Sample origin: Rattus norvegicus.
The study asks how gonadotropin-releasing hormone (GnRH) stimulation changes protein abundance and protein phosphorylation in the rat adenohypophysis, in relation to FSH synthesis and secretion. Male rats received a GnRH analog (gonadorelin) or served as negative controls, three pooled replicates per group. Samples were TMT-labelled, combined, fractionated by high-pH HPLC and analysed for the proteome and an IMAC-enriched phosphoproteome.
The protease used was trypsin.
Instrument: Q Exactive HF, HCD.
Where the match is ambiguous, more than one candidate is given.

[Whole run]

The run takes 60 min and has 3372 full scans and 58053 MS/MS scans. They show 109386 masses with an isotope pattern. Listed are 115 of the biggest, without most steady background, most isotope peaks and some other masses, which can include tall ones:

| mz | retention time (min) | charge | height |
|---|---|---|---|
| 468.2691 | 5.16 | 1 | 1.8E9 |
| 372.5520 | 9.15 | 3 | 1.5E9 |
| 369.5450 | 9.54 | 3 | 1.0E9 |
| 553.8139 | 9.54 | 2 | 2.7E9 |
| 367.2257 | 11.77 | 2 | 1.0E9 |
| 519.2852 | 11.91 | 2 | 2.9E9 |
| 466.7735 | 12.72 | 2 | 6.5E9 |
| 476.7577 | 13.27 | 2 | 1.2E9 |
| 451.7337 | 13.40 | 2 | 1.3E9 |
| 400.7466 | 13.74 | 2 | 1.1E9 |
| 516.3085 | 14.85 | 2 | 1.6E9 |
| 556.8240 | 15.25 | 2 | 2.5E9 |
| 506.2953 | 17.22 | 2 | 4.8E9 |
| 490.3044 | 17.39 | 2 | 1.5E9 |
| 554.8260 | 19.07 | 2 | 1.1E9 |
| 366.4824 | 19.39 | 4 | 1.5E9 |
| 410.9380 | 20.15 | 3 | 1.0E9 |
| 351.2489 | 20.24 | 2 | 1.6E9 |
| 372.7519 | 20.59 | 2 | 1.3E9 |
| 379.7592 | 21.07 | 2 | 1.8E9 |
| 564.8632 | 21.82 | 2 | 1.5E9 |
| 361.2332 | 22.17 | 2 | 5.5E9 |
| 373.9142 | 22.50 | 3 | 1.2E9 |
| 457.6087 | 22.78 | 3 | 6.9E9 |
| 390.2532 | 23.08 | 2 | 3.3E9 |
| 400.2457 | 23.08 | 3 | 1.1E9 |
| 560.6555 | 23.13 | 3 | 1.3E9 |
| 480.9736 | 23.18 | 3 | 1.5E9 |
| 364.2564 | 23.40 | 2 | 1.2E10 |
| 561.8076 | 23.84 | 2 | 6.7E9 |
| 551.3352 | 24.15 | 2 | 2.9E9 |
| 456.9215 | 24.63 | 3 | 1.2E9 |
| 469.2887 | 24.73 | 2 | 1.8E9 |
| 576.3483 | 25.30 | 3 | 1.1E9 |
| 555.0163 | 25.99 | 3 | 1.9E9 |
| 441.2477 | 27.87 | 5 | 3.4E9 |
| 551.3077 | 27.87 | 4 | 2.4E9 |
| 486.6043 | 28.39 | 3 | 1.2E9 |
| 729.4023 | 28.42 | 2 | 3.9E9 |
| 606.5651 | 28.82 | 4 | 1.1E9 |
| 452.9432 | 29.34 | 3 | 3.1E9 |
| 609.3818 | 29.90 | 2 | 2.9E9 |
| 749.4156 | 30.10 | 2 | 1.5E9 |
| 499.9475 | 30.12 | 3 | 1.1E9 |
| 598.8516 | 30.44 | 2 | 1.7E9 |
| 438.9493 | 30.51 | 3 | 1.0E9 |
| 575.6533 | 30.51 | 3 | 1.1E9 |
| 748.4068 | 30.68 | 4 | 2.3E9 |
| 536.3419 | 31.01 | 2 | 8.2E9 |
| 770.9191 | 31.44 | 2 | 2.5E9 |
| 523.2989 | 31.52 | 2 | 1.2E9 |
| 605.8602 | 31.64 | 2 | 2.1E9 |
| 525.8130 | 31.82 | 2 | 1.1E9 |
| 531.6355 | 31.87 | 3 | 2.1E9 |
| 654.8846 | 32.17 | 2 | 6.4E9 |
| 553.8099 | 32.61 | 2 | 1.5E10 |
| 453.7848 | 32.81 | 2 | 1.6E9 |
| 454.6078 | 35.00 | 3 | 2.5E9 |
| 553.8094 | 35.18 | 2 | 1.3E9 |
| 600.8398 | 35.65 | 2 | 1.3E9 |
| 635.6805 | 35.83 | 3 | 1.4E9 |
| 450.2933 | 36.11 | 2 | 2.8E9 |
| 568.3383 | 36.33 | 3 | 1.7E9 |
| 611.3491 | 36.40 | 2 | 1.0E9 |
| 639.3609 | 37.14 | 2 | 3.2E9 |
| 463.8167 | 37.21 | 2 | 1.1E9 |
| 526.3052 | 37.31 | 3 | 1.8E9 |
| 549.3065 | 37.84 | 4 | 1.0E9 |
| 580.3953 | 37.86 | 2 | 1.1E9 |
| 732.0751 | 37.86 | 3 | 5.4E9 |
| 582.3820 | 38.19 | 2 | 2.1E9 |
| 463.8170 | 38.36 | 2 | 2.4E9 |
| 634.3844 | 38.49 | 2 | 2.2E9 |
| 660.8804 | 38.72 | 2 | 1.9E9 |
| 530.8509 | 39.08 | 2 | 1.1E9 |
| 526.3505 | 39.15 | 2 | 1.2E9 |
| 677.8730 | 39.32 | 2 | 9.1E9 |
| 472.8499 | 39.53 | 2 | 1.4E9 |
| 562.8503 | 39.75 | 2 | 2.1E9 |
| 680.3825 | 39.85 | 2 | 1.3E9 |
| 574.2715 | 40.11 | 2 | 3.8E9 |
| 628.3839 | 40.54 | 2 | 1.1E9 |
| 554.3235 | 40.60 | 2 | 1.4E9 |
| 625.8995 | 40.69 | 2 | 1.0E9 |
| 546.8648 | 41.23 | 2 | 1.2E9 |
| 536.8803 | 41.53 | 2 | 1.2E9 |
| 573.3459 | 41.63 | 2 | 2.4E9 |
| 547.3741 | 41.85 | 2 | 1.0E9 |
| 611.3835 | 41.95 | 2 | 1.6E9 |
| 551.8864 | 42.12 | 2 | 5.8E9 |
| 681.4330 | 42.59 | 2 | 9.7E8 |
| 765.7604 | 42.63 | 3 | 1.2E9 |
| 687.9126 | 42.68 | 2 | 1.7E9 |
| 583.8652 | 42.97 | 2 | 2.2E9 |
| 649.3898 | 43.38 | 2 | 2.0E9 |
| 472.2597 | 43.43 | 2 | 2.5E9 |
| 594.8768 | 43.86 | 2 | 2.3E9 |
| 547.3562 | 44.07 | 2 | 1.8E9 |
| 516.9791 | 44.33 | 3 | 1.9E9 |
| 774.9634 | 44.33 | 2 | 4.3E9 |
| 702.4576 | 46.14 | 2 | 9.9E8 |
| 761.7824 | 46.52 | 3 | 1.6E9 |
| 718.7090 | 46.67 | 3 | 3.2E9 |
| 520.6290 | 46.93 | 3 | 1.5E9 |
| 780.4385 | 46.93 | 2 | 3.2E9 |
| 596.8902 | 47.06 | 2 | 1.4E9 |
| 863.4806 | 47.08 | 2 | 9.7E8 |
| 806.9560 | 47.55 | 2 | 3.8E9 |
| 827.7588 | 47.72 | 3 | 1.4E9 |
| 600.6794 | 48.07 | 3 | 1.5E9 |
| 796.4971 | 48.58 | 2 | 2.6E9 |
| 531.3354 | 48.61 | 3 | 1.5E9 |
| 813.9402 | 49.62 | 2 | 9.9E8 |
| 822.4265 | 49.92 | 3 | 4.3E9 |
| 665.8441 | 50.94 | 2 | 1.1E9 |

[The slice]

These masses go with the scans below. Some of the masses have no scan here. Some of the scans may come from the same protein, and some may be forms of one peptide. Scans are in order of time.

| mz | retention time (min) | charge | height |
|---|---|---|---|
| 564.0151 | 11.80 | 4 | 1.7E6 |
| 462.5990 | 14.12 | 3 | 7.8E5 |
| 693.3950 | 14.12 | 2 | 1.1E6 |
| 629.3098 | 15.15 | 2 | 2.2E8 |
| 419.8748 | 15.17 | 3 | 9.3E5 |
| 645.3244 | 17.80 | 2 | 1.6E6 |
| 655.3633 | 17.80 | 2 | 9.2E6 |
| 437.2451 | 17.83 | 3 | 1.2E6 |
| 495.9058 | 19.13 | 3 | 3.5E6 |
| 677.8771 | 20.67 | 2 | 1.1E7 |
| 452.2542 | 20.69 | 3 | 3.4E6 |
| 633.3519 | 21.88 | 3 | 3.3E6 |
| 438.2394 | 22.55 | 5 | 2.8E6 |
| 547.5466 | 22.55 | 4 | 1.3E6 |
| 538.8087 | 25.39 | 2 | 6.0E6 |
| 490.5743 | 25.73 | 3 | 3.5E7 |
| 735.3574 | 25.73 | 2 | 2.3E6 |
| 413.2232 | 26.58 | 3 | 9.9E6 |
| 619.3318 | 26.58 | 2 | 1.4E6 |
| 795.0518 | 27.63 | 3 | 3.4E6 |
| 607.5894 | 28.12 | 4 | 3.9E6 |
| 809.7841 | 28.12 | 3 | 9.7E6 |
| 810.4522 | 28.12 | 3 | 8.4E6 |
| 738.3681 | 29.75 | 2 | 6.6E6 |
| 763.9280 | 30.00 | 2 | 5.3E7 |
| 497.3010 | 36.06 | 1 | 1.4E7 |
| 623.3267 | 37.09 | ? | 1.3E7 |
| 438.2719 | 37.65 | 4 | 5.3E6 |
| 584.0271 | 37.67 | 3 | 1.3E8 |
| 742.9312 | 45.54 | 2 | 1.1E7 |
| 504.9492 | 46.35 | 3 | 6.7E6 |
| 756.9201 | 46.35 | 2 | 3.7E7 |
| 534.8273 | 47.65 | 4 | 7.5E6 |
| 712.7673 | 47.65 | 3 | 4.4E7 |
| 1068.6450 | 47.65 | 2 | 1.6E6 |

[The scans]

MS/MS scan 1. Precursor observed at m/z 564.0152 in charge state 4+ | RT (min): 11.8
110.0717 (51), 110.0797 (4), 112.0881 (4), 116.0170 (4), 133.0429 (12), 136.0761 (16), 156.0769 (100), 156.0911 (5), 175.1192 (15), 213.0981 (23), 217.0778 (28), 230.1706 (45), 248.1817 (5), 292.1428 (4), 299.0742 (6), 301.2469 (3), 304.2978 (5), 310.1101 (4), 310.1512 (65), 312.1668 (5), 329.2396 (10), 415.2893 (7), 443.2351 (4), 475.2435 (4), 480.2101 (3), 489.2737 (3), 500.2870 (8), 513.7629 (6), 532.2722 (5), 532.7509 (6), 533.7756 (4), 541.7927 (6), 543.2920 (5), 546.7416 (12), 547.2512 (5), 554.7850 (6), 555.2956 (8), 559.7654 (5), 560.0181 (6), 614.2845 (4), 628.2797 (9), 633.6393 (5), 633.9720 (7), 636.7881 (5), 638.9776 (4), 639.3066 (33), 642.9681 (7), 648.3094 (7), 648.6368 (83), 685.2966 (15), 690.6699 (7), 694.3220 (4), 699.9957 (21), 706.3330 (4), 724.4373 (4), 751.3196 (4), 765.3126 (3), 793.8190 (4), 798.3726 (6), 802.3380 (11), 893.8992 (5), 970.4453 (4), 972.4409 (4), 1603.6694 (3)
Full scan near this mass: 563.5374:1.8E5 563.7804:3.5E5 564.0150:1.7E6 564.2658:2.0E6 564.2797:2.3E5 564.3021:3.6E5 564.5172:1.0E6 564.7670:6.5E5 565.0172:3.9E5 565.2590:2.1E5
Matches:
* (tmt)-EREQC(cam)C(cam)YNC(cam)GK(tmt)PGH | near certain, 99%
Peak labels:
  156.0769 y1
  648.6368 b11³⁺
  310.1512 y3
  110.0717 imm. H
  230.1706 intact tag
  213.0981 y2
  699.9957 b13³⁺
  136.0761 imm. Y
  685.2966 b8²⁺
  546.7416 b6²⁺
  133.0429 imm. C(cam)
  628.2797 b7²⁺
  415.2893 GK(tmt) internal
  560.0181 prec-NH3⁴⁺+i
  559.7654 prec-NH3⁴⁺
  112.0881 imm. R-NH3
  793.8190 b10²⁺
  292.1428 y3-H2O
  972.4409 b11²⁺
  724.4373 y5
  765.3126 b9²⁺

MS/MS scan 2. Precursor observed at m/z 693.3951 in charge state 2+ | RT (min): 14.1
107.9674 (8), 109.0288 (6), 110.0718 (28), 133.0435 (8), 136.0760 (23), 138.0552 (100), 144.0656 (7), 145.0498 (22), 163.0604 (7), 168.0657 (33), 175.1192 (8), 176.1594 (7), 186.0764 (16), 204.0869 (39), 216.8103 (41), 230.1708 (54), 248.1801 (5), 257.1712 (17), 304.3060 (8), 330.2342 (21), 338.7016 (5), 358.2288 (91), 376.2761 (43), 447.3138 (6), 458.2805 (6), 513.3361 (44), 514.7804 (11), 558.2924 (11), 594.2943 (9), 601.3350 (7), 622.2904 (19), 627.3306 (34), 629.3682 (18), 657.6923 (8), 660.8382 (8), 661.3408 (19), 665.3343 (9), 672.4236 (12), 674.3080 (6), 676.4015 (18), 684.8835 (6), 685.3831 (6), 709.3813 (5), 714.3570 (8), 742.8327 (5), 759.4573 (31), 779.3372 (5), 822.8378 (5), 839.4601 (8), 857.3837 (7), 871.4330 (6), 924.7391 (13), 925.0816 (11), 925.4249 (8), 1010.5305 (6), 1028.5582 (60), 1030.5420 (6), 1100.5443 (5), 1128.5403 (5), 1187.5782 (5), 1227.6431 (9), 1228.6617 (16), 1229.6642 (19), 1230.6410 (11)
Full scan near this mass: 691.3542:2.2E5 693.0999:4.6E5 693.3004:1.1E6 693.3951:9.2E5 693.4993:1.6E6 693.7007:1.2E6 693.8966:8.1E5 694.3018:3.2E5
Matches:
* (tmt)-QPGDSPQAK(tmt) | very likely, 95%
Peak labels:
  358.2288 b1
  1028.5582 y8
  230.1708 intact tag
  376.2761 y1
  627.3306 b4
  759.4573 y5
  330.2342 a1
  672.4236 y4
  514.7804 y8²⁺
  714.3570 b5
  685.3831 prec-NH3²⁺+i
  684.8835 prec-NH3²⁺
  447.3138 y2

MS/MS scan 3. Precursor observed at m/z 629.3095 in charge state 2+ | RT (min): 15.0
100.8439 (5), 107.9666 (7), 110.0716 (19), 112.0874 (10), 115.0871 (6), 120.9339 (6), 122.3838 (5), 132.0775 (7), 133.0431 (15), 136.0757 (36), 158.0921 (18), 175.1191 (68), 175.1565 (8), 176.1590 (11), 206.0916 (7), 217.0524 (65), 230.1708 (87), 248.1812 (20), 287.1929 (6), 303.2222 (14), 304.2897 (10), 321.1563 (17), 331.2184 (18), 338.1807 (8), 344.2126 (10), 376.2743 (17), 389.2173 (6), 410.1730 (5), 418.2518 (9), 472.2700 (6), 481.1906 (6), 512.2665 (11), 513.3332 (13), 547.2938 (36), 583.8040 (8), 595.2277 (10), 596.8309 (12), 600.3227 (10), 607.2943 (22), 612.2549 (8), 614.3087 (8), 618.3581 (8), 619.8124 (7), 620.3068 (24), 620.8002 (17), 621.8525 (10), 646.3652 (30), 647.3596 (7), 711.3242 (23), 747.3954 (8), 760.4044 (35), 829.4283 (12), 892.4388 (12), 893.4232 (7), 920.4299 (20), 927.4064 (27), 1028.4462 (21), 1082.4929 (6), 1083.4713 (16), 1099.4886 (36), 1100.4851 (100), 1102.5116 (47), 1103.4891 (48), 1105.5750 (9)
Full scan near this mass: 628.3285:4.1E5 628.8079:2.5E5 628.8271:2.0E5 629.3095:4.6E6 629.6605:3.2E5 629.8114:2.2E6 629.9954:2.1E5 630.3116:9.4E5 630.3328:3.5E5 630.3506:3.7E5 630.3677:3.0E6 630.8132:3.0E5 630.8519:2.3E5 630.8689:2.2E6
Matches:
* (tmt)-TSEVNC(cam)YR | near certain, 99%
Peak labels:
  230.1708 intact tag
  175.1191 y1
  136.0757 imm. Y
  547.2938 b3
  760.4044 b5
  646.3652 b4
  927.4064 y7
  620.3068 prec-H2O²⁺
  711.3242 y5
  920.4299 b6
  331.2184 b1
  158.0921 y1-NH3
  321.1563 y2-NH3
  620.8002 prec-NH3²⁺
  133.0431 imm. C(cam)
  303.2222 a1
  892.4388 a6
  595.2277 y4-NH3
  112.0874 imm. R-NH3
  418.2518 b2
  612.2549 y4
  338.1807 y2
  481.1906 y3-NH3

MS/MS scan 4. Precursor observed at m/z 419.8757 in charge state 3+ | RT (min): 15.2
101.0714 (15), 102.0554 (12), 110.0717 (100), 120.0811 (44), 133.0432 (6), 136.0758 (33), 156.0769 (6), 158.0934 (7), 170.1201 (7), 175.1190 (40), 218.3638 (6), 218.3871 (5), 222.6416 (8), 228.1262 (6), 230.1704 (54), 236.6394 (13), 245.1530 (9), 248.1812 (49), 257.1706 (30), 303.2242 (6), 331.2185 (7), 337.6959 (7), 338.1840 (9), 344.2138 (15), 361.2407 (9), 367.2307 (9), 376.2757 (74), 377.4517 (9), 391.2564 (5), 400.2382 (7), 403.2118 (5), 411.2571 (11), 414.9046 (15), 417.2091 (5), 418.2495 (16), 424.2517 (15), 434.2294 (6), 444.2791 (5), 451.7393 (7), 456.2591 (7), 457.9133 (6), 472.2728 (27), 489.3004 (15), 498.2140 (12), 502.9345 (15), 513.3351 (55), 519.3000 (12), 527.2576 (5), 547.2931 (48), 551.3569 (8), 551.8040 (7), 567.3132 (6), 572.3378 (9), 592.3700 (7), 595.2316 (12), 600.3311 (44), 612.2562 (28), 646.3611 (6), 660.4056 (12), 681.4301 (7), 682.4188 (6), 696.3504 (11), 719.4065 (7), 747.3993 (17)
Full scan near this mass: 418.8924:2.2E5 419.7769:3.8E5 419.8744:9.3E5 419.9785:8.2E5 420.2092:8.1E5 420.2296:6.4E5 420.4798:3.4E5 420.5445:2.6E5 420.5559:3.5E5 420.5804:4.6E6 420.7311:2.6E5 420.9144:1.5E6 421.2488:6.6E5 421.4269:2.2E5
The same neutral mass as scan 3, at another charge and at about the same time. The peaks in common include scan 3's b1, b2, b3, b4, y1, y2 and y4.
Matches:
* (tmt)-TSEVNC(cam)YR | near certain, 99%
Peak labels:
  230.1704 intact tag
  547.2931 b3
  175.1190 y1
  136.0758 imm. Y
  612.2562 y4
  418.2495 b2
  498.2140 y3
  102.0554 imm. E
  595.2316 y4-NH3
  519.3000 a3
  338.1840 y2
  400.2382 b2-H2O
  331.2185 b1
  158.0934 y1-NH3
  303.2242 a1
  646.3611 b4
  133.0432 imm. C(cam)

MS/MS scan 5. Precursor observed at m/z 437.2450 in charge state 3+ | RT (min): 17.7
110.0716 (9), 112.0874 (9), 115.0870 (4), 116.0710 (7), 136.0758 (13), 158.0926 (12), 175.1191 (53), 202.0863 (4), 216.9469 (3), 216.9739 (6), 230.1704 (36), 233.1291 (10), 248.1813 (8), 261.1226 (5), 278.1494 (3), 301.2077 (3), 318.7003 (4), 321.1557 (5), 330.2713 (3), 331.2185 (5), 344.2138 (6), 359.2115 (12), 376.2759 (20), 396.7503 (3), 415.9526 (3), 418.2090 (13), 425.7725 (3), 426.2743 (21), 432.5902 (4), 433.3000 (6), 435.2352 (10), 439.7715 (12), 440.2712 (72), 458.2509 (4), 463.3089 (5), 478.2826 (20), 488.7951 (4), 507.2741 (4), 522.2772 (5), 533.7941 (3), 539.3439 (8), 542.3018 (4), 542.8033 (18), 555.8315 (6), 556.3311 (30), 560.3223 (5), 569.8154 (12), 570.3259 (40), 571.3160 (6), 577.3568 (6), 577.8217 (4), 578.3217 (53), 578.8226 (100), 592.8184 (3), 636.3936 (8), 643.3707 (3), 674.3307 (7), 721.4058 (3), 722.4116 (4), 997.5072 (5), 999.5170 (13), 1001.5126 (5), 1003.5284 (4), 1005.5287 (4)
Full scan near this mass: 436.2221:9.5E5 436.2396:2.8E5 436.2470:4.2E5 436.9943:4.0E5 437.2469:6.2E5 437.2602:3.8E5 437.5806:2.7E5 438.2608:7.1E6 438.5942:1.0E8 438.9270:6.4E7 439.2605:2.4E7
Matches:
* (tmt)-NNTDPYK(tmt) | very likely, 90%
Peak labels:
  230.1704 intact tag
  376.2759 y1
  136.0758 imm. Y
  636.3936 y3
  539.3439 y2
  674.3307 b4
  344.2138 b1
  318.7003 y3²⁺

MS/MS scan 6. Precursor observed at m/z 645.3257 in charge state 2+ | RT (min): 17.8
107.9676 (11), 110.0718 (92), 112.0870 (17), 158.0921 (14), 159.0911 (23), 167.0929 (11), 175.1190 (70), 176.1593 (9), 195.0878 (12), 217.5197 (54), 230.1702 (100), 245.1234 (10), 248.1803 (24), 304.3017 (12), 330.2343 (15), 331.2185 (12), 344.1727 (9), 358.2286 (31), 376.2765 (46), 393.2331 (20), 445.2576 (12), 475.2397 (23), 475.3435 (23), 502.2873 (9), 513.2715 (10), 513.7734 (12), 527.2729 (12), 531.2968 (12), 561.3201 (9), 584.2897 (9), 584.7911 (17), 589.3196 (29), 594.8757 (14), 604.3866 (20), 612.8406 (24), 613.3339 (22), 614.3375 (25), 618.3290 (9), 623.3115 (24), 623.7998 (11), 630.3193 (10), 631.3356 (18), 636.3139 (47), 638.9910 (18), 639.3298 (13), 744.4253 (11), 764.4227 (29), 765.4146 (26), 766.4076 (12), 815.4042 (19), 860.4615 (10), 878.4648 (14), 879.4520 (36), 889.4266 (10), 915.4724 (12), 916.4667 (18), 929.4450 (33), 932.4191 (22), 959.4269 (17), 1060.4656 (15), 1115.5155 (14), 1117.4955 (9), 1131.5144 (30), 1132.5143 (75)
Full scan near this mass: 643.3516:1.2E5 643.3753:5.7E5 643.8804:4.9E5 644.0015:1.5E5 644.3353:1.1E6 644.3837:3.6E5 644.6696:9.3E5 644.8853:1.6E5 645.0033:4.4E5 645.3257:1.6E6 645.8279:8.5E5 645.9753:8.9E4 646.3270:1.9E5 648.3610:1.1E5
Matches:
* (tmt)-QSGSPENWR | near certain, 99%
Peak labels:
  230.1702 intact tag
  175.1190 y1
  636.3139 prec-H2O²⁺
  929.4450 b7
  358.2286 b1
  589.3196 b4
  159.0911 imm. W
  475.2397 y3
  932.4191 y8
  815.4042 b6
  112.0870 imm. R-NH3
  330.2343 a1
  158.0921 y1-NH3
  1115.5155 b8
  445.2576 b2
  561.3201 a4
  344.1727 y2-NH3
  502.2873 b3

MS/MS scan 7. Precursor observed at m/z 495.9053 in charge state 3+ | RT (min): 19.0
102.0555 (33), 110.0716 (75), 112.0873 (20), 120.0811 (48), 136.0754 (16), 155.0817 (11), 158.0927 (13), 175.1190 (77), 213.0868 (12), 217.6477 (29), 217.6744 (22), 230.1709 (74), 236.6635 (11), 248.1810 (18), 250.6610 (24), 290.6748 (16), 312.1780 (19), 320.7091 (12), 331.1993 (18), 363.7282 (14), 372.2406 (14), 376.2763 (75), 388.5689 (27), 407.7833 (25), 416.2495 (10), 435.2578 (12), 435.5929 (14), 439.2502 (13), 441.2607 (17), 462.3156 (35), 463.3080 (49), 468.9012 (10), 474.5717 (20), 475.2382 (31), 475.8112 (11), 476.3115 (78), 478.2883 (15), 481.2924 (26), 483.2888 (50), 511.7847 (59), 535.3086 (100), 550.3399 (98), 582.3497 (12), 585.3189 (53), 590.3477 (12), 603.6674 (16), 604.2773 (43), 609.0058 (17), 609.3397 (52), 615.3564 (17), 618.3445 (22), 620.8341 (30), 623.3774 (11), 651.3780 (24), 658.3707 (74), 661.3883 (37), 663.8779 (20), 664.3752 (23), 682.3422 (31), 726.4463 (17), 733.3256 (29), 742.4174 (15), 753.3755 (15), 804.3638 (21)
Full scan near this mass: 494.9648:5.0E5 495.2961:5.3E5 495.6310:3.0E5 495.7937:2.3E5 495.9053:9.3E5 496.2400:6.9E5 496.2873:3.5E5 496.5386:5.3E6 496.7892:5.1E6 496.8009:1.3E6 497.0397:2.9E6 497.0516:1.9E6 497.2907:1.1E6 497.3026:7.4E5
Matches:
* (tmt)-TFGM(ox)AEEYHR | near certain, 99%
Peak labels:
  535.3086 b3
  175.1190 y1
  110.0716 imm. H
  230.1709 intact tag
  120.0811 imm. F
  604.2773 y4
  102.0555 imm. E
  475.2382 y3
  682.3422 b4
  733.3256 y5
  618.3445 b4-CH4SO
  804.3638 y6
  112.0873 imm. R-NH3
  474.5717 prec-CH4SO³⁺
  312.1780 y2
  136.0754 imm. Y
  753.3755 b5
  478.2883 b2
  158.0927 y1-NH3

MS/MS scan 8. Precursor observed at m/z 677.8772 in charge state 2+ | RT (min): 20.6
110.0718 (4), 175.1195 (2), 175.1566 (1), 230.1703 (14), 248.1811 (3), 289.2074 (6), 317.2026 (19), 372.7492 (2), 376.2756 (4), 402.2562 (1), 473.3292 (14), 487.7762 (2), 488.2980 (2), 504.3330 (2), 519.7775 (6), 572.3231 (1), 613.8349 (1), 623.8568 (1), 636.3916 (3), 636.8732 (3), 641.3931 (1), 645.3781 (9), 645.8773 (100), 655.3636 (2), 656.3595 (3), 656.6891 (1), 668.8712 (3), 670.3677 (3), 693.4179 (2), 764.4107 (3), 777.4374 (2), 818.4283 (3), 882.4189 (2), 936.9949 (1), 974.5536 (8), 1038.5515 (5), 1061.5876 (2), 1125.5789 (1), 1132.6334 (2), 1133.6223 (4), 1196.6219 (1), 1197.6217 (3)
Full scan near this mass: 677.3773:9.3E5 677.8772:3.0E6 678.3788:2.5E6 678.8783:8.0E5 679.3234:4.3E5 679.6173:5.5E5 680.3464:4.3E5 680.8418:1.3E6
Matches:
* (tmt)-SPGTM(ox)YPK(tmt) | near certain, 99%
Peak labels:
  645.8773 prec-CH4SO²⁺
  317.2026 b1
  230.1703 intact tag
  473.3292 y2
  974.5536 y7-CH4SO
  519.7775 y7²⁺
  289.2074 a1
  1038.5515 y7
  376.2756 y1
  636.3916 y3
  668.8712 prec-H2O²⁺
  818.4283 b6-CH4SO
  882.4189 b6
  487.7762 y7-CH4SO²⁺
  655.3636 b5-CH4SO
  572.3231 b4

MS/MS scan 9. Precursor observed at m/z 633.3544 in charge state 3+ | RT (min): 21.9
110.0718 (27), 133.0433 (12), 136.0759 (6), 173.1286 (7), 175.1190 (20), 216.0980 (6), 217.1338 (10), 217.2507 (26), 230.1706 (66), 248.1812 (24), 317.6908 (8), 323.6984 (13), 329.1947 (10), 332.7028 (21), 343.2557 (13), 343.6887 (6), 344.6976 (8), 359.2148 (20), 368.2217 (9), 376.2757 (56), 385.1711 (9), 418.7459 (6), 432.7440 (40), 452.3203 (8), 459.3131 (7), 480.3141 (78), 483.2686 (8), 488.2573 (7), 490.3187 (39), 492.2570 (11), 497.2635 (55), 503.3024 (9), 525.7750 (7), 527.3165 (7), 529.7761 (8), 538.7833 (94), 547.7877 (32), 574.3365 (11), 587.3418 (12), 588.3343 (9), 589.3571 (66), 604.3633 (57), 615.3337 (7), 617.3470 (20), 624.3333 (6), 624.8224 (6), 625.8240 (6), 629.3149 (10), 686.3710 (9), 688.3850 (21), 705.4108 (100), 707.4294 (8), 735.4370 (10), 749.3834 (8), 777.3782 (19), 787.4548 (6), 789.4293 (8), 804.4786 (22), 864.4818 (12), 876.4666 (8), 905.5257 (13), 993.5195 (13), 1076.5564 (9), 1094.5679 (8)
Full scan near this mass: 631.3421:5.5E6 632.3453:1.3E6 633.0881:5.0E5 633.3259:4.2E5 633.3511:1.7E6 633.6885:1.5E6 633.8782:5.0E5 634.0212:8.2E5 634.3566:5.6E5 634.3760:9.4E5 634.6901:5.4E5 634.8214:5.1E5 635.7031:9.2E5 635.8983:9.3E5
Matches:
* (tmt)-LHPSAEETVTNNK(tmt) | near certain, 99%
Peak labels:
  705.4108 y4
  538.7833 b8-H2O²⁺
  480.3141 b2
  230.1706 intact tag
  604.3633 y3
  376.2757 y1
  497.2635 b7²⁺
  432.7440 b6²⁺
  490.3187 y2
  547.7877 b8²⁺
  110.0718 imm. H
  804.4786 y5
  688.3850 y4-NH3
  332.7028 b4²⁺
  359.2148 b5-H2O²⁺
  905.5257 y6
  993.5195 b7
  323.6984 b4-H2O²⁺
  343.2557 b1
  864.4818 b6
  587.3418 y3-NH3
  735.4370 b5
  368.2217 b5²⁺
  1076.5564 b8-H2O
  385.1711 PSAE internal
  1094.5679 b8
  344.6976 y4-NH3²⁺
  452.3203 a2
  488.2573 b7-H2O²⁺
  787.4548 y5-NH3
  216.0980 TN internal

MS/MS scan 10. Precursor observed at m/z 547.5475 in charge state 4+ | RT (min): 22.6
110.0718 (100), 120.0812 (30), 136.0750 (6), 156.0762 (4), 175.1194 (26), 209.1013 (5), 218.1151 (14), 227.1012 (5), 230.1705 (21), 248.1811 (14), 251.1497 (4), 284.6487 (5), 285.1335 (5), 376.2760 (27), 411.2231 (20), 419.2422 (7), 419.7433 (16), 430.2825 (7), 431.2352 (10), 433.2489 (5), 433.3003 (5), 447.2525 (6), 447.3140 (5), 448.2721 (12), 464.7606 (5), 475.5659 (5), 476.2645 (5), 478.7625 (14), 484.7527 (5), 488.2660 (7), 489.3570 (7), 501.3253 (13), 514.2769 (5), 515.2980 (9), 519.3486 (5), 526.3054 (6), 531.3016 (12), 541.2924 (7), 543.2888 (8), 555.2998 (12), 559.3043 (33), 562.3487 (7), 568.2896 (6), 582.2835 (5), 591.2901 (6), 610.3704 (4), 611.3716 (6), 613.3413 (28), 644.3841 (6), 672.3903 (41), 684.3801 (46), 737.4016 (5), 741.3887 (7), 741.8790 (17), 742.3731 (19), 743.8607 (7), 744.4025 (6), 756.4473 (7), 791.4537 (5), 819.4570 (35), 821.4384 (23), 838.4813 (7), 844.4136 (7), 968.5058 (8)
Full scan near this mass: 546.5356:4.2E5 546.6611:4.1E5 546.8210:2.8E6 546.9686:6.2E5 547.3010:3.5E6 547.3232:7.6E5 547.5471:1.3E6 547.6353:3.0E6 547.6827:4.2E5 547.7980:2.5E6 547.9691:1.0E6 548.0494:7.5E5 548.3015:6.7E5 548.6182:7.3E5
Matches:
* (tmt)-SIAPTGHLHTVEFHQQR | near certain, 99%
Peak labels:
  110.0718 imm. H
  672.3903 b11²⁺
  120.0812 imm. F
  175.1194 y1
  230.1705 intact tag
  501.3253 b3
  431.2352 y3
  543.2888 prec-NH3⁴⁺
  756.4473 b6
  844.4136 y6
  430.2825 b2
  568.2896 y4
  591.2901 y9²⁺
  447.2525 b7²⁺
  284.6487 y4²⁺
  582.2835 y9-H2O²⁺
Apparently also in the isolation window: (tmt)-SGNALFHASTLHR, 3+, precursor 547.30. Ions: b3 488.2660, y4 526.3054, b4 559.3043, y5 613.3413, y6 684.3801, b6 819.4570, y7 821.4384, y8 968.5058

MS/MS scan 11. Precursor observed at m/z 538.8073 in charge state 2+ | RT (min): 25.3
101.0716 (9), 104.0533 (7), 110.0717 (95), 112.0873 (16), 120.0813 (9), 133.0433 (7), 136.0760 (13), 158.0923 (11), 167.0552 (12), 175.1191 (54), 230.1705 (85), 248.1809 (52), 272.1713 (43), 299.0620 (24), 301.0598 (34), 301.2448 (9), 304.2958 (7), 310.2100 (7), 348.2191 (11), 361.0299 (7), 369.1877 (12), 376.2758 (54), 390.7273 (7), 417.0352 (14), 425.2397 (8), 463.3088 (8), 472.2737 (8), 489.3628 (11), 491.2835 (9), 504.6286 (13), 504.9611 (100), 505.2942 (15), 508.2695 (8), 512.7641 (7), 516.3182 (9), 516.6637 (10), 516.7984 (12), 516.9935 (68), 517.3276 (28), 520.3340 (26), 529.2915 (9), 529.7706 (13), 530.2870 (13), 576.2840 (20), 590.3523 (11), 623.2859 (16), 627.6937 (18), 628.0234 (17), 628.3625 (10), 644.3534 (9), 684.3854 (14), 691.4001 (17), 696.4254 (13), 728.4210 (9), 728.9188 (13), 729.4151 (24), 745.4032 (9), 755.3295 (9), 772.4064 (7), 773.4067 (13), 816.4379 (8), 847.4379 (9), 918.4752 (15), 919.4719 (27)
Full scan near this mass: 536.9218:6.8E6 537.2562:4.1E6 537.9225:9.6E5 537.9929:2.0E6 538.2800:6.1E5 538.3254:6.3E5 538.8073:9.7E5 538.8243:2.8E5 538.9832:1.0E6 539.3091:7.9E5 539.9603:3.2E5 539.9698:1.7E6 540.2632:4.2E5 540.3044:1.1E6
Matches:
* (tmt)-FNVTPNR | very likely, 90%
Peak labels:
  230.1705 intact tag
  175.1191 y1
  691.4001 b4
  112.0873 imm. R-NH3
  530.2870 prec-NH3²⁺
  369.1877 y3-NH3
  158.0923 y1-NH3
  590.3523 b3
  491.2835 b2
  120.0813 imm. F

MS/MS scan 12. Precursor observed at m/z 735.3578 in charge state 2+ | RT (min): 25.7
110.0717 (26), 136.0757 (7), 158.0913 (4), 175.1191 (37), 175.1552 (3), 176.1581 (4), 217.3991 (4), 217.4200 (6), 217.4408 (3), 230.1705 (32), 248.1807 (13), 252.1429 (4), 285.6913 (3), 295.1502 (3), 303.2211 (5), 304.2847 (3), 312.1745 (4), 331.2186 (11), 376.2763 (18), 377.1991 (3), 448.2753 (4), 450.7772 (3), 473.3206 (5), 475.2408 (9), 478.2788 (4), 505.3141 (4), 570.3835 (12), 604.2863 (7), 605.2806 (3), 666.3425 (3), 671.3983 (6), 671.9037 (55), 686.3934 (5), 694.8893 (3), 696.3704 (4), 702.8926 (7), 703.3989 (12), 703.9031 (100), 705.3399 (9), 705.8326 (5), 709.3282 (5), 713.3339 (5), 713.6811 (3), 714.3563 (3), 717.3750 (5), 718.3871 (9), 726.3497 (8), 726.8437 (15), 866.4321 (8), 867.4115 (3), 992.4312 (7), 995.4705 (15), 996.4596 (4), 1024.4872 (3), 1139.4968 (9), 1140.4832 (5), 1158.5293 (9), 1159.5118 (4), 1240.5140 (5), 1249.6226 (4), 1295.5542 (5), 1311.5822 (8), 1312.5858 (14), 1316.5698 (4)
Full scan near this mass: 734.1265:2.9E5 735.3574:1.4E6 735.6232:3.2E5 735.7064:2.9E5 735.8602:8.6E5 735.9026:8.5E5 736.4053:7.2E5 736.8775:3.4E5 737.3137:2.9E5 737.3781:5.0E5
Relative to scan 7, this peptide measures about 15.99 Da lighter. Shared peaks include that scan's b2, y1, y2, y3 and y4. Shifted by that mass: that scan's b4 to 666.3425.
Matches:
* (tmt)-TFGMAEEYHR | near certain, 99%
Peak labels:
  175.1191 y1
  230.1705 intact tag
  110.0717 imm. H
  726.8437 prec-NH3²⁺
  995.4705 b7
  331.2186 b1
  475.2408 y3
  1158.5293 b8
  1139.4968 y9
  726.3497 prec-H2O²⁺
  866.4321 b6
  136.0757 imm. Y
  604.2863 y4
  992.4312 y8
  303.2211 a1
  158.0913 y1-NH3
  312.1745 y2
  478.2788 b2
  666.3425 b4
  295.1502 y2-NH3

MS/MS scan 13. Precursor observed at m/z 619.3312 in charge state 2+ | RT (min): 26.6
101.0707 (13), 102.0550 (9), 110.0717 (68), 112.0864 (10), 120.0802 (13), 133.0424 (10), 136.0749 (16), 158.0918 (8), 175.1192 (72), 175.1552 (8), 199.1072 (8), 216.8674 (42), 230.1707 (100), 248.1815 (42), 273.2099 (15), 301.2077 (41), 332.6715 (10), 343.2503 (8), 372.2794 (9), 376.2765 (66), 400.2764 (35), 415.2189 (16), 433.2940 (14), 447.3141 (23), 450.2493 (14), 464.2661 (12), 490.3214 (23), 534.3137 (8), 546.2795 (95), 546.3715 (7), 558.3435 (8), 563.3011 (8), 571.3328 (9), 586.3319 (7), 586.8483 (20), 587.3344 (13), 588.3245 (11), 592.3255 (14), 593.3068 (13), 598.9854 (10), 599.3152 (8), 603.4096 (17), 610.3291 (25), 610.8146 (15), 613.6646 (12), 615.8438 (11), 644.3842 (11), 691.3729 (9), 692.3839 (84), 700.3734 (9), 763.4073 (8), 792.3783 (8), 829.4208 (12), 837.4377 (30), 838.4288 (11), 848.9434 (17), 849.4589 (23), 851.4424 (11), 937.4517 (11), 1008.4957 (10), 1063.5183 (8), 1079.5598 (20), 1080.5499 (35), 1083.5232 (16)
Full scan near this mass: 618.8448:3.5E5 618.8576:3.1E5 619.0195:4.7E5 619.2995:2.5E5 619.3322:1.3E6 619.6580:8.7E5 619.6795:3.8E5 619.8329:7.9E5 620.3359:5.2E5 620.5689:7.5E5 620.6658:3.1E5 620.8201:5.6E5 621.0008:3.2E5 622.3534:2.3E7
Matches:
* (tmt)-AYLDHFSR | very likely, 95%
Peak labels:
  230.1707 intact tag
  546.2795 y4
  692.3839 b4
  175.1192 y1
  110.0717 imm. H
  301.2077 b1
  610.3291 prec-H2O²⁺
  415.2189 b5²⁺
  136.0749 imm. Y
  610.8146 prec-NH3²⁺
  273.2099 a1
  120.0802 imm. F
  464.2661 b2
  937.4517 y7
  112.0864 imm. R-NH3
  158.0918 y1-NH3

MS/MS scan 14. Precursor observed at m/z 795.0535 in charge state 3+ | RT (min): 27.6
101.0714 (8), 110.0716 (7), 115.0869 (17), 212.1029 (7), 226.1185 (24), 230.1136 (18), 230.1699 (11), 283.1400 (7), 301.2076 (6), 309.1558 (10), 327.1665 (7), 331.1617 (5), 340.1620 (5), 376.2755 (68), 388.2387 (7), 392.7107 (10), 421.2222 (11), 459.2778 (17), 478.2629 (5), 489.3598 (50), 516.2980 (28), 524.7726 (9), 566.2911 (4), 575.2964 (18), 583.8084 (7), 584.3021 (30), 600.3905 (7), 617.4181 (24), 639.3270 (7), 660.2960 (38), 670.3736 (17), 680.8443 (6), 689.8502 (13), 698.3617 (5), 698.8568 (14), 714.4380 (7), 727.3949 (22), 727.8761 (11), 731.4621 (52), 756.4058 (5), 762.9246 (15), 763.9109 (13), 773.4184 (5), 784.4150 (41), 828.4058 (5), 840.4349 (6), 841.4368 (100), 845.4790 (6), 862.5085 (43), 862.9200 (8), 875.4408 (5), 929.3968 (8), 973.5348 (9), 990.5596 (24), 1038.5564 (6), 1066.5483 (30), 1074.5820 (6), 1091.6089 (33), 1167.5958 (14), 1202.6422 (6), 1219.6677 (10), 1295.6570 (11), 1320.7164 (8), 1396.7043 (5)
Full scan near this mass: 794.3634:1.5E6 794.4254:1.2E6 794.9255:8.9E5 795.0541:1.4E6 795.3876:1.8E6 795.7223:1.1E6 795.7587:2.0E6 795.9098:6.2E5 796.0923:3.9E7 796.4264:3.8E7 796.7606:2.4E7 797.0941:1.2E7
Matches:
* (tmt)-SSGQSAQLLSHEPGDPPC(cam)MR | toss-up, 60%
* none of these | toss-up, 40%
Peak labels:
  660.2960 y5
  230.1699 intact tag
  727.8761 b12²⁺
  101.0714 imm. Q
  929.3968 y8
  110.0716 imm. H
  875.4408 b7

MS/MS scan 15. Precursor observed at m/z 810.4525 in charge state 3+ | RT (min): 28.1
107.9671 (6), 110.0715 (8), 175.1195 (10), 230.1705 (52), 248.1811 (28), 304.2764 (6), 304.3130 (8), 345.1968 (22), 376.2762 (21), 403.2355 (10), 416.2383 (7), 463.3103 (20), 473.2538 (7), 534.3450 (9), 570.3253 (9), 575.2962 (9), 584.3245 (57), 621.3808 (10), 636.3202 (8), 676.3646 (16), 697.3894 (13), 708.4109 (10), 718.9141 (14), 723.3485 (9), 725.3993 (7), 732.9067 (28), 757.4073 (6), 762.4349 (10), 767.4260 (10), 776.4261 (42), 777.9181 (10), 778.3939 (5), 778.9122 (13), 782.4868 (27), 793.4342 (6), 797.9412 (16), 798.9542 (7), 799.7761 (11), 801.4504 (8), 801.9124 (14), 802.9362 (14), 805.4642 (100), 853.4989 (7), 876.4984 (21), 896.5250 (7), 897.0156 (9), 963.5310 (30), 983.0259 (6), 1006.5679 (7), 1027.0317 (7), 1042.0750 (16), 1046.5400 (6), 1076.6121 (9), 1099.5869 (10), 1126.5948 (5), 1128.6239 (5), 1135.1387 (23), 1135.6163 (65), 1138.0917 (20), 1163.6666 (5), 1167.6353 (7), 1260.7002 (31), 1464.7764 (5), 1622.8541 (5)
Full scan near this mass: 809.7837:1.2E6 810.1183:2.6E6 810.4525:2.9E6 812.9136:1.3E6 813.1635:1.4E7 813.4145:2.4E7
Matches:
* (tmt)-DAGYSSK(tmt)PSLSAPSSASK(tmt) selected as M+2 | near certain, 99%
Peak labels:
  805.4642 y6
  584.3245 b7²⁺
  230.1705 intact tag
  776.4261 b11²⁺
  1260.7002 y11
  963.5310 y8
  732.9067 b10²⁺
  345.1968 b1
  376.2762 y1
  876.4984 y7
  463.3103 y2
  676.3646 b9²⁺
  1042.0750 y17²⁺
  802.9362 b12-H2O²⁺
  767.4260 b11-H2O²⁺
  621.3808 y4
  403.2355 y6²⁺
  708.4109 y5
  723.3485 b5
  534.3450 y3
  1076.6121 y9
  636.3202 b4
  1006.5679 y16²⁺
  416.2383 b2
  473.2538 b3
  1167.6353 b7
  896.5250 y14²⁺
  983.0259 b16²⁺
  1163.6666 y10
  1622.8541 b12

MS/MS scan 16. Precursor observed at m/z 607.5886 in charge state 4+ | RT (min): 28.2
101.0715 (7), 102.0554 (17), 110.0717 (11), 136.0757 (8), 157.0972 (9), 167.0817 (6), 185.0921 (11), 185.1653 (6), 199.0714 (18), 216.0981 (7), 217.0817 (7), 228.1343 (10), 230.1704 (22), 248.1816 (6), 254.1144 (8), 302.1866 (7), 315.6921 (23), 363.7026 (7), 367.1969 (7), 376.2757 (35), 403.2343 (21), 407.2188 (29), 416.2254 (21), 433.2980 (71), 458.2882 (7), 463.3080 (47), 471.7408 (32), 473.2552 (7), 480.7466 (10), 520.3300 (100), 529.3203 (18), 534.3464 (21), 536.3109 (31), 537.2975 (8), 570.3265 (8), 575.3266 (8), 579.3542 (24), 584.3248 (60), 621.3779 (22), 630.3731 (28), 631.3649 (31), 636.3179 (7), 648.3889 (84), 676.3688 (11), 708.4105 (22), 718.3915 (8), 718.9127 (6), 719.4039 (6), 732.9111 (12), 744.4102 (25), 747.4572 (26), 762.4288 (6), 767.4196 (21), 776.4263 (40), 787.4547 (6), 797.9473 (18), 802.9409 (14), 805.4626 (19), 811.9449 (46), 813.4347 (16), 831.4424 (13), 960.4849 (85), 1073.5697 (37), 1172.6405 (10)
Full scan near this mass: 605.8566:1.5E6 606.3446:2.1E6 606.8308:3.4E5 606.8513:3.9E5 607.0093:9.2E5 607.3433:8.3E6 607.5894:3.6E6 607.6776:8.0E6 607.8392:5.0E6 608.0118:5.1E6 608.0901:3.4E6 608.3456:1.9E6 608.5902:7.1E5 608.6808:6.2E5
Matches:
* (tmt)-DAGYSSK(tmt)PSLSAPSSASK(tmt) | near certain, 99%
Peak labels:
  584.3248 b7²⁺
  463.3080 y2
  811.9449 b12²⁺
  776.4263 b11²⁺
  376.2757 y1
  230.1704 intact tag
  621.3779 y4
  708.4105 y5
  403.2343 y6²⁺
  767.4196 b11-H2O²⁺
  534.3464 y3
  805.4626 y6
  802.9409 b12-H2O²⁺
  732.9111 b10²⁺
  676.3688 b9²⁺
  136.0757 imm. Y
  473.2552 b3
  302.1866 y4-H2O²⁺
  636.3179 b4
  787.4547 y6-H2O

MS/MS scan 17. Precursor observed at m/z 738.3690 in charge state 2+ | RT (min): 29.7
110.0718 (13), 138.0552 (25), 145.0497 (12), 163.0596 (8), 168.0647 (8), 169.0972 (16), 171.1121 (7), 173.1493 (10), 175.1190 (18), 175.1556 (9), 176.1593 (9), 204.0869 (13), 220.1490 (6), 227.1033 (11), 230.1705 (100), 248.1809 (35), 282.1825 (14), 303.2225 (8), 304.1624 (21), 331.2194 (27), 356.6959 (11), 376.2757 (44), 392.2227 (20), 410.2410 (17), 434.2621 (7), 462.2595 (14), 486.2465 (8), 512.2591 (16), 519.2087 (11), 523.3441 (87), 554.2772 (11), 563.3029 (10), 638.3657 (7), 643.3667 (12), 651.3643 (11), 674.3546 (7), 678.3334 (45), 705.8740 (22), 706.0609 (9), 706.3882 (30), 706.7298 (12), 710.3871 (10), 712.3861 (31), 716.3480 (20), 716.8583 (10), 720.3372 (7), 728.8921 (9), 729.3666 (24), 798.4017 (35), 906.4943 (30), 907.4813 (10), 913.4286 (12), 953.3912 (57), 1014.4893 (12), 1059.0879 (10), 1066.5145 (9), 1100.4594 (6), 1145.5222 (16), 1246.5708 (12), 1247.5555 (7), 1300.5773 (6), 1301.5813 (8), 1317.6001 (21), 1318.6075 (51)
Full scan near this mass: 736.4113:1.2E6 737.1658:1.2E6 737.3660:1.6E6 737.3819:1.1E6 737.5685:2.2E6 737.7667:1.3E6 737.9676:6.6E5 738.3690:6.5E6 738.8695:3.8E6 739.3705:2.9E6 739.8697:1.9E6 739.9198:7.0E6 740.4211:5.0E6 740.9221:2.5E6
Matches:
* (tmt)-TMTDC(cam)DFK(tmt) | near certain, 99%
Peak labels:
  230.1705 intact tag
  523.3441 y2
  953.3912 b6
  678.3334 b4
  376.2757 y1
  798.4017 y4
  331.2194 b1
  729.3666 prec-H2O²⁺
  1145.5222 y7
  462.2595 b2
  913.4286 y5
  563.3029 b3
  303.2225 a1
  638.3657 y3
  434.2621 a2
  1100.4594 b7

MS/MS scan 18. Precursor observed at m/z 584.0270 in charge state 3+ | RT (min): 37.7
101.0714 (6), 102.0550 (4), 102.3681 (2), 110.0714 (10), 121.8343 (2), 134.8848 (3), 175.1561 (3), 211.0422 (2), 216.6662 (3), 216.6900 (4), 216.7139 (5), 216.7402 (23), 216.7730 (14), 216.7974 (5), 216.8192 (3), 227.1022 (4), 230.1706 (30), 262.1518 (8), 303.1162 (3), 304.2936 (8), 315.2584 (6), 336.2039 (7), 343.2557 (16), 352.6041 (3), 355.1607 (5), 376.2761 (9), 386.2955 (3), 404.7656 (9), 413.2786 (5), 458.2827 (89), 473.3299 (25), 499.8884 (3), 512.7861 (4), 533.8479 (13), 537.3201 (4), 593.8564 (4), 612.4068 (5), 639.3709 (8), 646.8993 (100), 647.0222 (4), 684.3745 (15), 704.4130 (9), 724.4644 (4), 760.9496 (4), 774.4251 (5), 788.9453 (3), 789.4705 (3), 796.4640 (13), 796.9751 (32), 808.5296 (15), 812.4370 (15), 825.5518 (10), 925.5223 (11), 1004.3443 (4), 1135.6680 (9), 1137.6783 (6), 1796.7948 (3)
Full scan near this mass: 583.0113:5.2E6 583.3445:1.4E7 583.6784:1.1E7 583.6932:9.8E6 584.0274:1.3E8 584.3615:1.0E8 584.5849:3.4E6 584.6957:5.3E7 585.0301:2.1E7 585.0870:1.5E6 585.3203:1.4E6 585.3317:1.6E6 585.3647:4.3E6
Matches:
* (tmt)-LDPEQLPVRPK(tmt) | near certain, 99%
Peak labels:
  646.8993 y9²⁺
  458.2827 b2
  230.1706 intact tag
  473.3299 y2
  343.2557 b1
  812.4370 b5
  684.3745 b4
  808.5296 y5-NH3
  533.8479 y7²⁺
  925.5223 b6
  825.5518 y5
  404.7656 y5-NH3²⁺
  376.2761 y1
  704.4130 y10²⁺
  639.3709 b9²⁺
  101.0714 imm. Q
  315.2584 a1
  612.4068 y3-NH3
  413.2786 y5²⁺
  355.1607 PEQ internal
  537.3201 b3-H2O
  227.1022 PE internal
  102.0550 imm. E

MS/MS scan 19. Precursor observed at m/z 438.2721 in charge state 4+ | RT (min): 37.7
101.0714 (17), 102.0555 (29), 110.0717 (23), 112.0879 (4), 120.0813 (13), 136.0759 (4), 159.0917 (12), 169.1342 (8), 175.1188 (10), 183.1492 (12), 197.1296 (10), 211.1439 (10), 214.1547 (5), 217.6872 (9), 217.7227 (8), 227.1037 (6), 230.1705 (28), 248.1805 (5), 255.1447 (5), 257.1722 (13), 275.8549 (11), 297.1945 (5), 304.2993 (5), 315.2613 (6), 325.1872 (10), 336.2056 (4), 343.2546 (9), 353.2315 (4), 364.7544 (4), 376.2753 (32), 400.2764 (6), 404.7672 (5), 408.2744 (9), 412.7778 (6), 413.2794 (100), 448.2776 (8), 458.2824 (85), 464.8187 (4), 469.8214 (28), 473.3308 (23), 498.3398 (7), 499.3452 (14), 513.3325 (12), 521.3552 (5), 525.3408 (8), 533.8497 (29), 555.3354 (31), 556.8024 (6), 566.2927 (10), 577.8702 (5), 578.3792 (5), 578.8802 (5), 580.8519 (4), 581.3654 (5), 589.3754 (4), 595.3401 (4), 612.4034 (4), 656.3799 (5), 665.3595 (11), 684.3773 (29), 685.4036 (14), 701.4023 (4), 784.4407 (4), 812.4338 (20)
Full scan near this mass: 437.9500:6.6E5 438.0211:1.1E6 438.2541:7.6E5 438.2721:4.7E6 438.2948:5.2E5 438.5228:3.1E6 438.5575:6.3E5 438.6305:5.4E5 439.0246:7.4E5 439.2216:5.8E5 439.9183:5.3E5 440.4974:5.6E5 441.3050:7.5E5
Same neutral mass as scan 18, in a different charge state and at about the same time. The peaks in common include that scan's b1, b2, b4, b5, y1, y2, y5²⁺ and y7²⁺.
Matches:
* (tmt)-LDPEQLPVRPK(tmt) | near certain, 99%
Peak labels:
  413.2794 y5²⁺
  458.2824 b2
  376.2753 y1
  555.3354 b3
  102.0555 imm. E
  533.8497 y7²⁺
  684.3773 b4
  230.1705 intact tag
  469.8214 y6²⁺
  473.3308 y2
  812.4338 b5
  101.0714 imm. Q
  183.1492 LP-CO internal
  275.8549 y5³⁺
  211.1439 LP internal
  197.1296 PV internal
  343.2546 b1
  525.3408 y7-NH3²⁺
  169.1342 PV-CO internal
  227.1037 PE internal
  315.2613 a1
  404.7672 y5-NH3²⁺
  656.3799 a4
  112.0879 imm. R-NH3
  364.7544 y4²⁺
  353.2315 PVR internal
  784.4407 a5
  612.4034 y3-NH3

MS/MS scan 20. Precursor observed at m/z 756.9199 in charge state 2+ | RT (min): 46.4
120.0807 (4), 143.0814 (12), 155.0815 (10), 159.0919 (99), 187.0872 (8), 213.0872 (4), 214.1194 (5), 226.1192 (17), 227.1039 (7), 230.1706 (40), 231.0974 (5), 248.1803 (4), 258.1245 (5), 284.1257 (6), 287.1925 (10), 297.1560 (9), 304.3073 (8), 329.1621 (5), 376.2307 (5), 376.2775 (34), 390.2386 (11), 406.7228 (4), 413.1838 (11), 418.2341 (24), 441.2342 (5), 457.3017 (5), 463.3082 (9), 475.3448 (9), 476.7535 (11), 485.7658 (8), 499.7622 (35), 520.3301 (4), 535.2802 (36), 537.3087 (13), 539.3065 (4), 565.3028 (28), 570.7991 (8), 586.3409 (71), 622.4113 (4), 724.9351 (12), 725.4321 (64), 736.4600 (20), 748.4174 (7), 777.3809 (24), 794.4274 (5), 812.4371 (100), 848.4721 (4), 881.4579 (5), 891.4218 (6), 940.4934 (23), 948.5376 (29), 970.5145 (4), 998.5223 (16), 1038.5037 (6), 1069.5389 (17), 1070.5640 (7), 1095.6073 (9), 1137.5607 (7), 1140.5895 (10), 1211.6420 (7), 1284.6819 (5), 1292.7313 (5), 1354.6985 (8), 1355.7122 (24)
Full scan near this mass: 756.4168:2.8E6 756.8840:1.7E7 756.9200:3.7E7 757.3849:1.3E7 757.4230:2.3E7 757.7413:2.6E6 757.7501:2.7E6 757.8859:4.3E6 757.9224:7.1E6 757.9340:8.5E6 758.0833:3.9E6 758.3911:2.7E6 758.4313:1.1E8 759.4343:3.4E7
Matches:
* (tmt)-GMFPDNFVK(tmt) | near certain, 99%
Peak labels:
  230.1706 intact tag
  376.2775 y1
  948.5376 y6
  565.3028 b3
  777.3809 b5
  418.2341 b2
  736.4600 y4
  537.3087 a3
  390.2386 a2
  287.1925 b1
  1095.6073 y7
  475.3448 y2
  1137.5607 b8
  1038.5037 b7
  891.4218 b6
  539.3065 y7-H2O²⁺
  622.4113 y3
  120.0807 imm. F

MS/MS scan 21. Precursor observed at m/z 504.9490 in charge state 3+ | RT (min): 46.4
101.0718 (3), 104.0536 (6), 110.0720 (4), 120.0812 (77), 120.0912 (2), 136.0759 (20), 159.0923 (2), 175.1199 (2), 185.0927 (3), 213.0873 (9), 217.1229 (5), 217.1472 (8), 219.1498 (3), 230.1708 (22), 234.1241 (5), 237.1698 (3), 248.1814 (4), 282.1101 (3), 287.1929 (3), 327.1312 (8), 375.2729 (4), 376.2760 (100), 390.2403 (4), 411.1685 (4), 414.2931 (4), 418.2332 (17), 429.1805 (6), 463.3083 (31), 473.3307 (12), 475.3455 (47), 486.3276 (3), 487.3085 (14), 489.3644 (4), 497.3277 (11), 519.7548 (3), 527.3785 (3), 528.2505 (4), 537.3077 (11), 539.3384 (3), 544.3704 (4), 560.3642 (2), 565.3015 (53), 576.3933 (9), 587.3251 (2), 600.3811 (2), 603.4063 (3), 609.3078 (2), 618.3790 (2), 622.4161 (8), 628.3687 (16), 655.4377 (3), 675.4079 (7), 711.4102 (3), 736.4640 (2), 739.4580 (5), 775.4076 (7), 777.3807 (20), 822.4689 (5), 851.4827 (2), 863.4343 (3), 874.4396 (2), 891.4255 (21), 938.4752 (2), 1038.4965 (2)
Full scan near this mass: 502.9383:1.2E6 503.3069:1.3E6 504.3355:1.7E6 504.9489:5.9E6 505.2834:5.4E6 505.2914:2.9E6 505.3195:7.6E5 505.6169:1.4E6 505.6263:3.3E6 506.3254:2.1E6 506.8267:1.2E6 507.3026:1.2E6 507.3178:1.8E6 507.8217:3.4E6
Same neutral mass as scan 20, at another charge and at about the same time. The peaks in common include scan 20's b3, b5, b6, b7, y1, y2, y3 and y4.
Matches:
* (tmt)-GMFPDNFVK(tmt) | near certain, 99%
Peak labels:
  376.2760 y1
  120.0812 imm. F
  565.3015 b3
  475.3455 y2
  230.1708 intact tag
  891.4255 b6
  777.3807 b5
  418.2332 b2
  537.3077 a3
  213.0873 PD internal
  327.1312 PDN internal
  622.4161 y3
  104.0536 imm. M
  390.2403 a2
  287.1929 b1
  185.0927 PD-CO internal
  863.4343 a6
  736.4640 y4
  1038.4965 b7
  851.4827 y5

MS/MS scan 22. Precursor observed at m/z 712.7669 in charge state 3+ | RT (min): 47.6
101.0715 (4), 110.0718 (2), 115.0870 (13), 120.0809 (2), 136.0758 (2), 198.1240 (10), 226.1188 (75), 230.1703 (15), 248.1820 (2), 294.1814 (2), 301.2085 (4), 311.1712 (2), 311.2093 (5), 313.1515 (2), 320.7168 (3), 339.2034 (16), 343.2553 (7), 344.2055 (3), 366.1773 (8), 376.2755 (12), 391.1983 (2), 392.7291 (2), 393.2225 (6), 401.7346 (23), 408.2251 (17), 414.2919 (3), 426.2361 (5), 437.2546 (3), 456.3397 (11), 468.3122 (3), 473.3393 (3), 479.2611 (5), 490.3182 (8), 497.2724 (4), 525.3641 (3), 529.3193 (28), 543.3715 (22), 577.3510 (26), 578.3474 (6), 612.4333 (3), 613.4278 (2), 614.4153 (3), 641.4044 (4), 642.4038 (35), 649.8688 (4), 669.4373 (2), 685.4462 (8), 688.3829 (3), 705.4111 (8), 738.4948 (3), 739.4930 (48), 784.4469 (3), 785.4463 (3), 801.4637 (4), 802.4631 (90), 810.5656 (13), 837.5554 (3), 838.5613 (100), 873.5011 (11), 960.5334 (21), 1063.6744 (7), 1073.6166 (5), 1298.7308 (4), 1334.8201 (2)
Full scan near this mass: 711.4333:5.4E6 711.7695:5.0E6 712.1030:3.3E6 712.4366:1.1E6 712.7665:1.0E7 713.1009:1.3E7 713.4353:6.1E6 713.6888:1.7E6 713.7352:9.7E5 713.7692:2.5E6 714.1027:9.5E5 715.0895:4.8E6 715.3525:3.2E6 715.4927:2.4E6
Matches:
* (tmt)-LLSPVVPQISAPQSNK(tmt) | near certain, 99%
Peak labels:
  838.5613 b6
  802.4631 y5
  226.1188 PQ internal
  739.4930 b5
  577.3510 y3
  401.7346 y5²⁺
  543.3715 b3
  960.5334 y7
  339.2034 PQI internal
  230.1703 intact tag
  810.5656 a6
  376.2755 y1
  873.5011 y6
  456.3397 b2
  198.1240 PQ-CO internal
  490.3182 y2
  705.4111 y4
  343.2553 b1
  1063.6744 b8
  393.2225 y5-NH3²⁺
  426.2361 PQIS internal
  1073.6166 y8
  1298.7308 y10
  101.0715 imm. Q
  497.2724 PQISA internal
  649.8688 y10²⁺
  525.3641 b3-H2O
  688.3829 y4-NH3
  784.4469 y5-H2O
  344.2055 y4-H2O²⁺
  437.2546 y6²⁺
  313.1515 PQS internal
  392.7291 y5-H2O²⁺
  1334.8201 b11

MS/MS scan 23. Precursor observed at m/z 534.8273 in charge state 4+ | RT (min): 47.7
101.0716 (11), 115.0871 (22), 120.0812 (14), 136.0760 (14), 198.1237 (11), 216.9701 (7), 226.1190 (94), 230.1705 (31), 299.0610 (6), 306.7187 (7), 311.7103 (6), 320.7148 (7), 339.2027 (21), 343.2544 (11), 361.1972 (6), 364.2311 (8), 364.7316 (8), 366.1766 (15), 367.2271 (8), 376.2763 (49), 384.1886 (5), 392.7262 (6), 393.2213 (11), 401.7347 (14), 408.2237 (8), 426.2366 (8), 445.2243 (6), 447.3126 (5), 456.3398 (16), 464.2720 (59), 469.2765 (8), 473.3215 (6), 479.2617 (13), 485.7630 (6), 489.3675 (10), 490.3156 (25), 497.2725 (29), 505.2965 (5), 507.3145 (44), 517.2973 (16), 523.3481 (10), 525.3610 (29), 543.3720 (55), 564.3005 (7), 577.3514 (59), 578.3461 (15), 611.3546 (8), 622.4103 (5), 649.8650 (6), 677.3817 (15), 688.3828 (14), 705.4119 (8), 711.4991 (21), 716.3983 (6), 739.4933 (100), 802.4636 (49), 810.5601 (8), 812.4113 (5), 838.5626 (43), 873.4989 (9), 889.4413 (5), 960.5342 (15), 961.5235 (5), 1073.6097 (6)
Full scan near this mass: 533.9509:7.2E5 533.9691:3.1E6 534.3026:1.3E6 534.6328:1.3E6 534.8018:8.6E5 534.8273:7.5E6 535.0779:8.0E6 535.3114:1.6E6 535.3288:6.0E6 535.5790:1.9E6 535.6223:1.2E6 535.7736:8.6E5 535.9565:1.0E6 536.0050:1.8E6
The same neutral mass as scan 22, in a different charge state and at about the same time. Shared peaks include scan 22's y3, y4, y5, y5²⁺, y6, y7, y8 and y10²⁺.
Matches:
* (tmt)-LLSPVVPQISAPQSNK(tmt) | near certain, 99%
Peak labels:
  739.4933 b5
  226.1190 PQ internal
  577.3514 y3
  543.3720 b3
  376.2763 y1
  802.4636 y5
  838.5626 b6
  230.1705 intact tag
  497.2725 PQISA internal
  525.3610 b3-H2O
  490.3156 y2
  339.2027 PQI internal
  711.4991 a5
  456.3398 b2
  960.5342 y7
  401.7347 y5²⁺
  688.3828 y4-NH3
  393.2213 y5-NH3²⁺
  101.0716 imm. Q
  198.1237 PQ-CO internal
  343.2544 b1
  873.4989 y6
  426.2366 PQIS internal
  705.4119 y4
  1073.6097 y8
  649.8650 y10²⁺
  392.7262 y5-H2O²⁺
  384.1886 SAPQ internal
  622.4103 b4-H2O

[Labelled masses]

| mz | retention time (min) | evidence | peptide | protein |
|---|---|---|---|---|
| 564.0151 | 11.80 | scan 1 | (tmt)-EREQC(cam)C(cam)YNC(cam)GK(tmt)PGH | Cnbp |
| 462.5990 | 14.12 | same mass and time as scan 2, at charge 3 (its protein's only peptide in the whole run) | (tmt)-QPGDSPQAK(tmt) | Epidermal growth factor receptor kinase substrate 8-like protein 2 (A6HXU8) (rests on one peptide) |
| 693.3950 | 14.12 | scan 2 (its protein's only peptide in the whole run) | (tmt)-QPGDSPQAK(tmt) | Epidermal growth factor receptor kinase substrate 8-like protein 2 (A6HXU8) (rests on one peptide) |
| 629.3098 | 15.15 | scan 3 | (tmt)-TSEVNC(cam)YR | Cnbp |
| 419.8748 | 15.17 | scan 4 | (tmt)-TSEVNC(cam)YR | Cnbp |
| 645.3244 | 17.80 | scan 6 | (tmt)-QSGSPENWR | Ncoa7 |
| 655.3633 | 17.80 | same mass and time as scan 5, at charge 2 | (tmt)-NNTDPYK(tmt) | Nup93 |
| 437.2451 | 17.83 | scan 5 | (tmt)-NNTDPYK(tmt) | Nup93 |
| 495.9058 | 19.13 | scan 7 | (tmt)-TFGM(ox)AEEYHR | Nup93 |
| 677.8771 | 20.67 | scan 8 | (tmt)-SPGTM(ox)YPK(tmt) | Cd2ap |
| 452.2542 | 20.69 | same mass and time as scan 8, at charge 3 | (tmt)-SPGTM(ox)YPK(tmt) | Cd2ap |
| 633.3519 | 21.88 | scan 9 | (tmt)-LHPSAEETVTNNK(tmt) | Ncoa7 |
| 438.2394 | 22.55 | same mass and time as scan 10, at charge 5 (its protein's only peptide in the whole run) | (tmt)-SIAPTGHLHTVEFHQQR | Trmt61a (rests on one peptide) |
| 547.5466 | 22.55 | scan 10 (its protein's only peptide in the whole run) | (tmt)-SIAPTGHLHTVEFHQQR | Trmt61a (rests on one peptide) |
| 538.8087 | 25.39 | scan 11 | (tmt)-FNVTPNR | Ncoa7 |
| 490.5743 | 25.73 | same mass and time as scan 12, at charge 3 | (tmt)-TFGMAEEYHR | Nup93 |
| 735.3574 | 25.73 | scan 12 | (tmt)-TFGMAEEYHR | Nup93 |
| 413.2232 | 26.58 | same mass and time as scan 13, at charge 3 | (tmt)-AYLDHFSR | Hsdl1 |
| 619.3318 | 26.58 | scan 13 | (tmt)-AYLDHFSR | Hsdl1 |
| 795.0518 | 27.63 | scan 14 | (tmt)-SSGQSAQLLSHEPGDPPC(cam)MR (uncertain) | Nup93, if the peptide is right |
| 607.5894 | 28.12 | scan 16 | (tmt)-DAGYSSK(tmt)PSLSAPSSASK(tmt) | Cd2ap |
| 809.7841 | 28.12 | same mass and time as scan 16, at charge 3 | (tmt)-DAGYSSK(tmt)PSLSAPSSASK(tmt) | Cd2ap |
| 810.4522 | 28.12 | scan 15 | (tmt)-DAGYSSK(tmt)PSLSAPSSASK(tmt) selected as M+2 | Cd2ap |
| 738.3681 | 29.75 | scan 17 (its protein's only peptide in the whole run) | (tmt)-TMTDC(cam)DFK(tmt) | Sult1a1 (rests on one peptide) |
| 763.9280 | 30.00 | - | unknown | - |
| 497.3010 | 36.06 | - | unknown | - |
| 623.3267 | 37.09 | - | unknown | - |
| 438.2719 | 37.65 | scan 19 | (tmt)-LDPEQLPVRPK(tmt) | Cd2ap |
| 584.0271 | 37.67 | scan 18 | (tmt)-LDPEQLPVRPK(tmt) | Cd2ap |
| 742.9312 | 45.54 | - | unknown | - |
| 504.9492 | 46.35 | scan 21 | (tmt)-GMFPDNFVK(tmt) | Cd2ap |
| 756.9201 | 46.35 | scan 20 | (tmt)-GMFPDNFVK(tmt) | Cd2ap |
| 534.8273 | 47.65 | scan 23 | (tmt)-LLSPVVPQISAPQSNK(tmt) | Nup93 |
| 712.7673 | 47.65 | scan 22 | (tmt)-LLSPVVPQISAPQSNK(tmt) | Nup93 |
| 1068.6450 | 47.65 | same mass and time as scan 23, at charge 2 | (tmt)-LLSPVVPQISAPQSNK(tmt) | Nup93 |

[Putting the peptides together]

- Scans 1, 3 and 4: 2 peptides of CCHC-type zinc finger nucleic acid binding protein (Cnbp, P62634). These scans cover residues 93-106 and 153-160 of its 177 residues.
- Scans 5, 7, 12, 22 and 23: 3 peptides of Nuclear pore complex protein Nup93 (Nup93, Q66HC5). These scans cover residues 121-130, 381-387 and 645-660 of its 819 residues. Scan 14 may belong here too.
- Scans 6, 9 and 11: 3 peptides of Nuclear receptor coactivator 7 (Ncoa7, F1LWN1). These scans cover residues 132-138, 499-507 and 593-605 of its 968 residues.
- Scans 8, 15, 16, 18, 19, 20 and 21: 4 peptides of CD2-associated protein (Cd2ap, F1LRS8). These scans cover residues 47-55, 404-411, 447-457 and 538-555 of its 637 residues.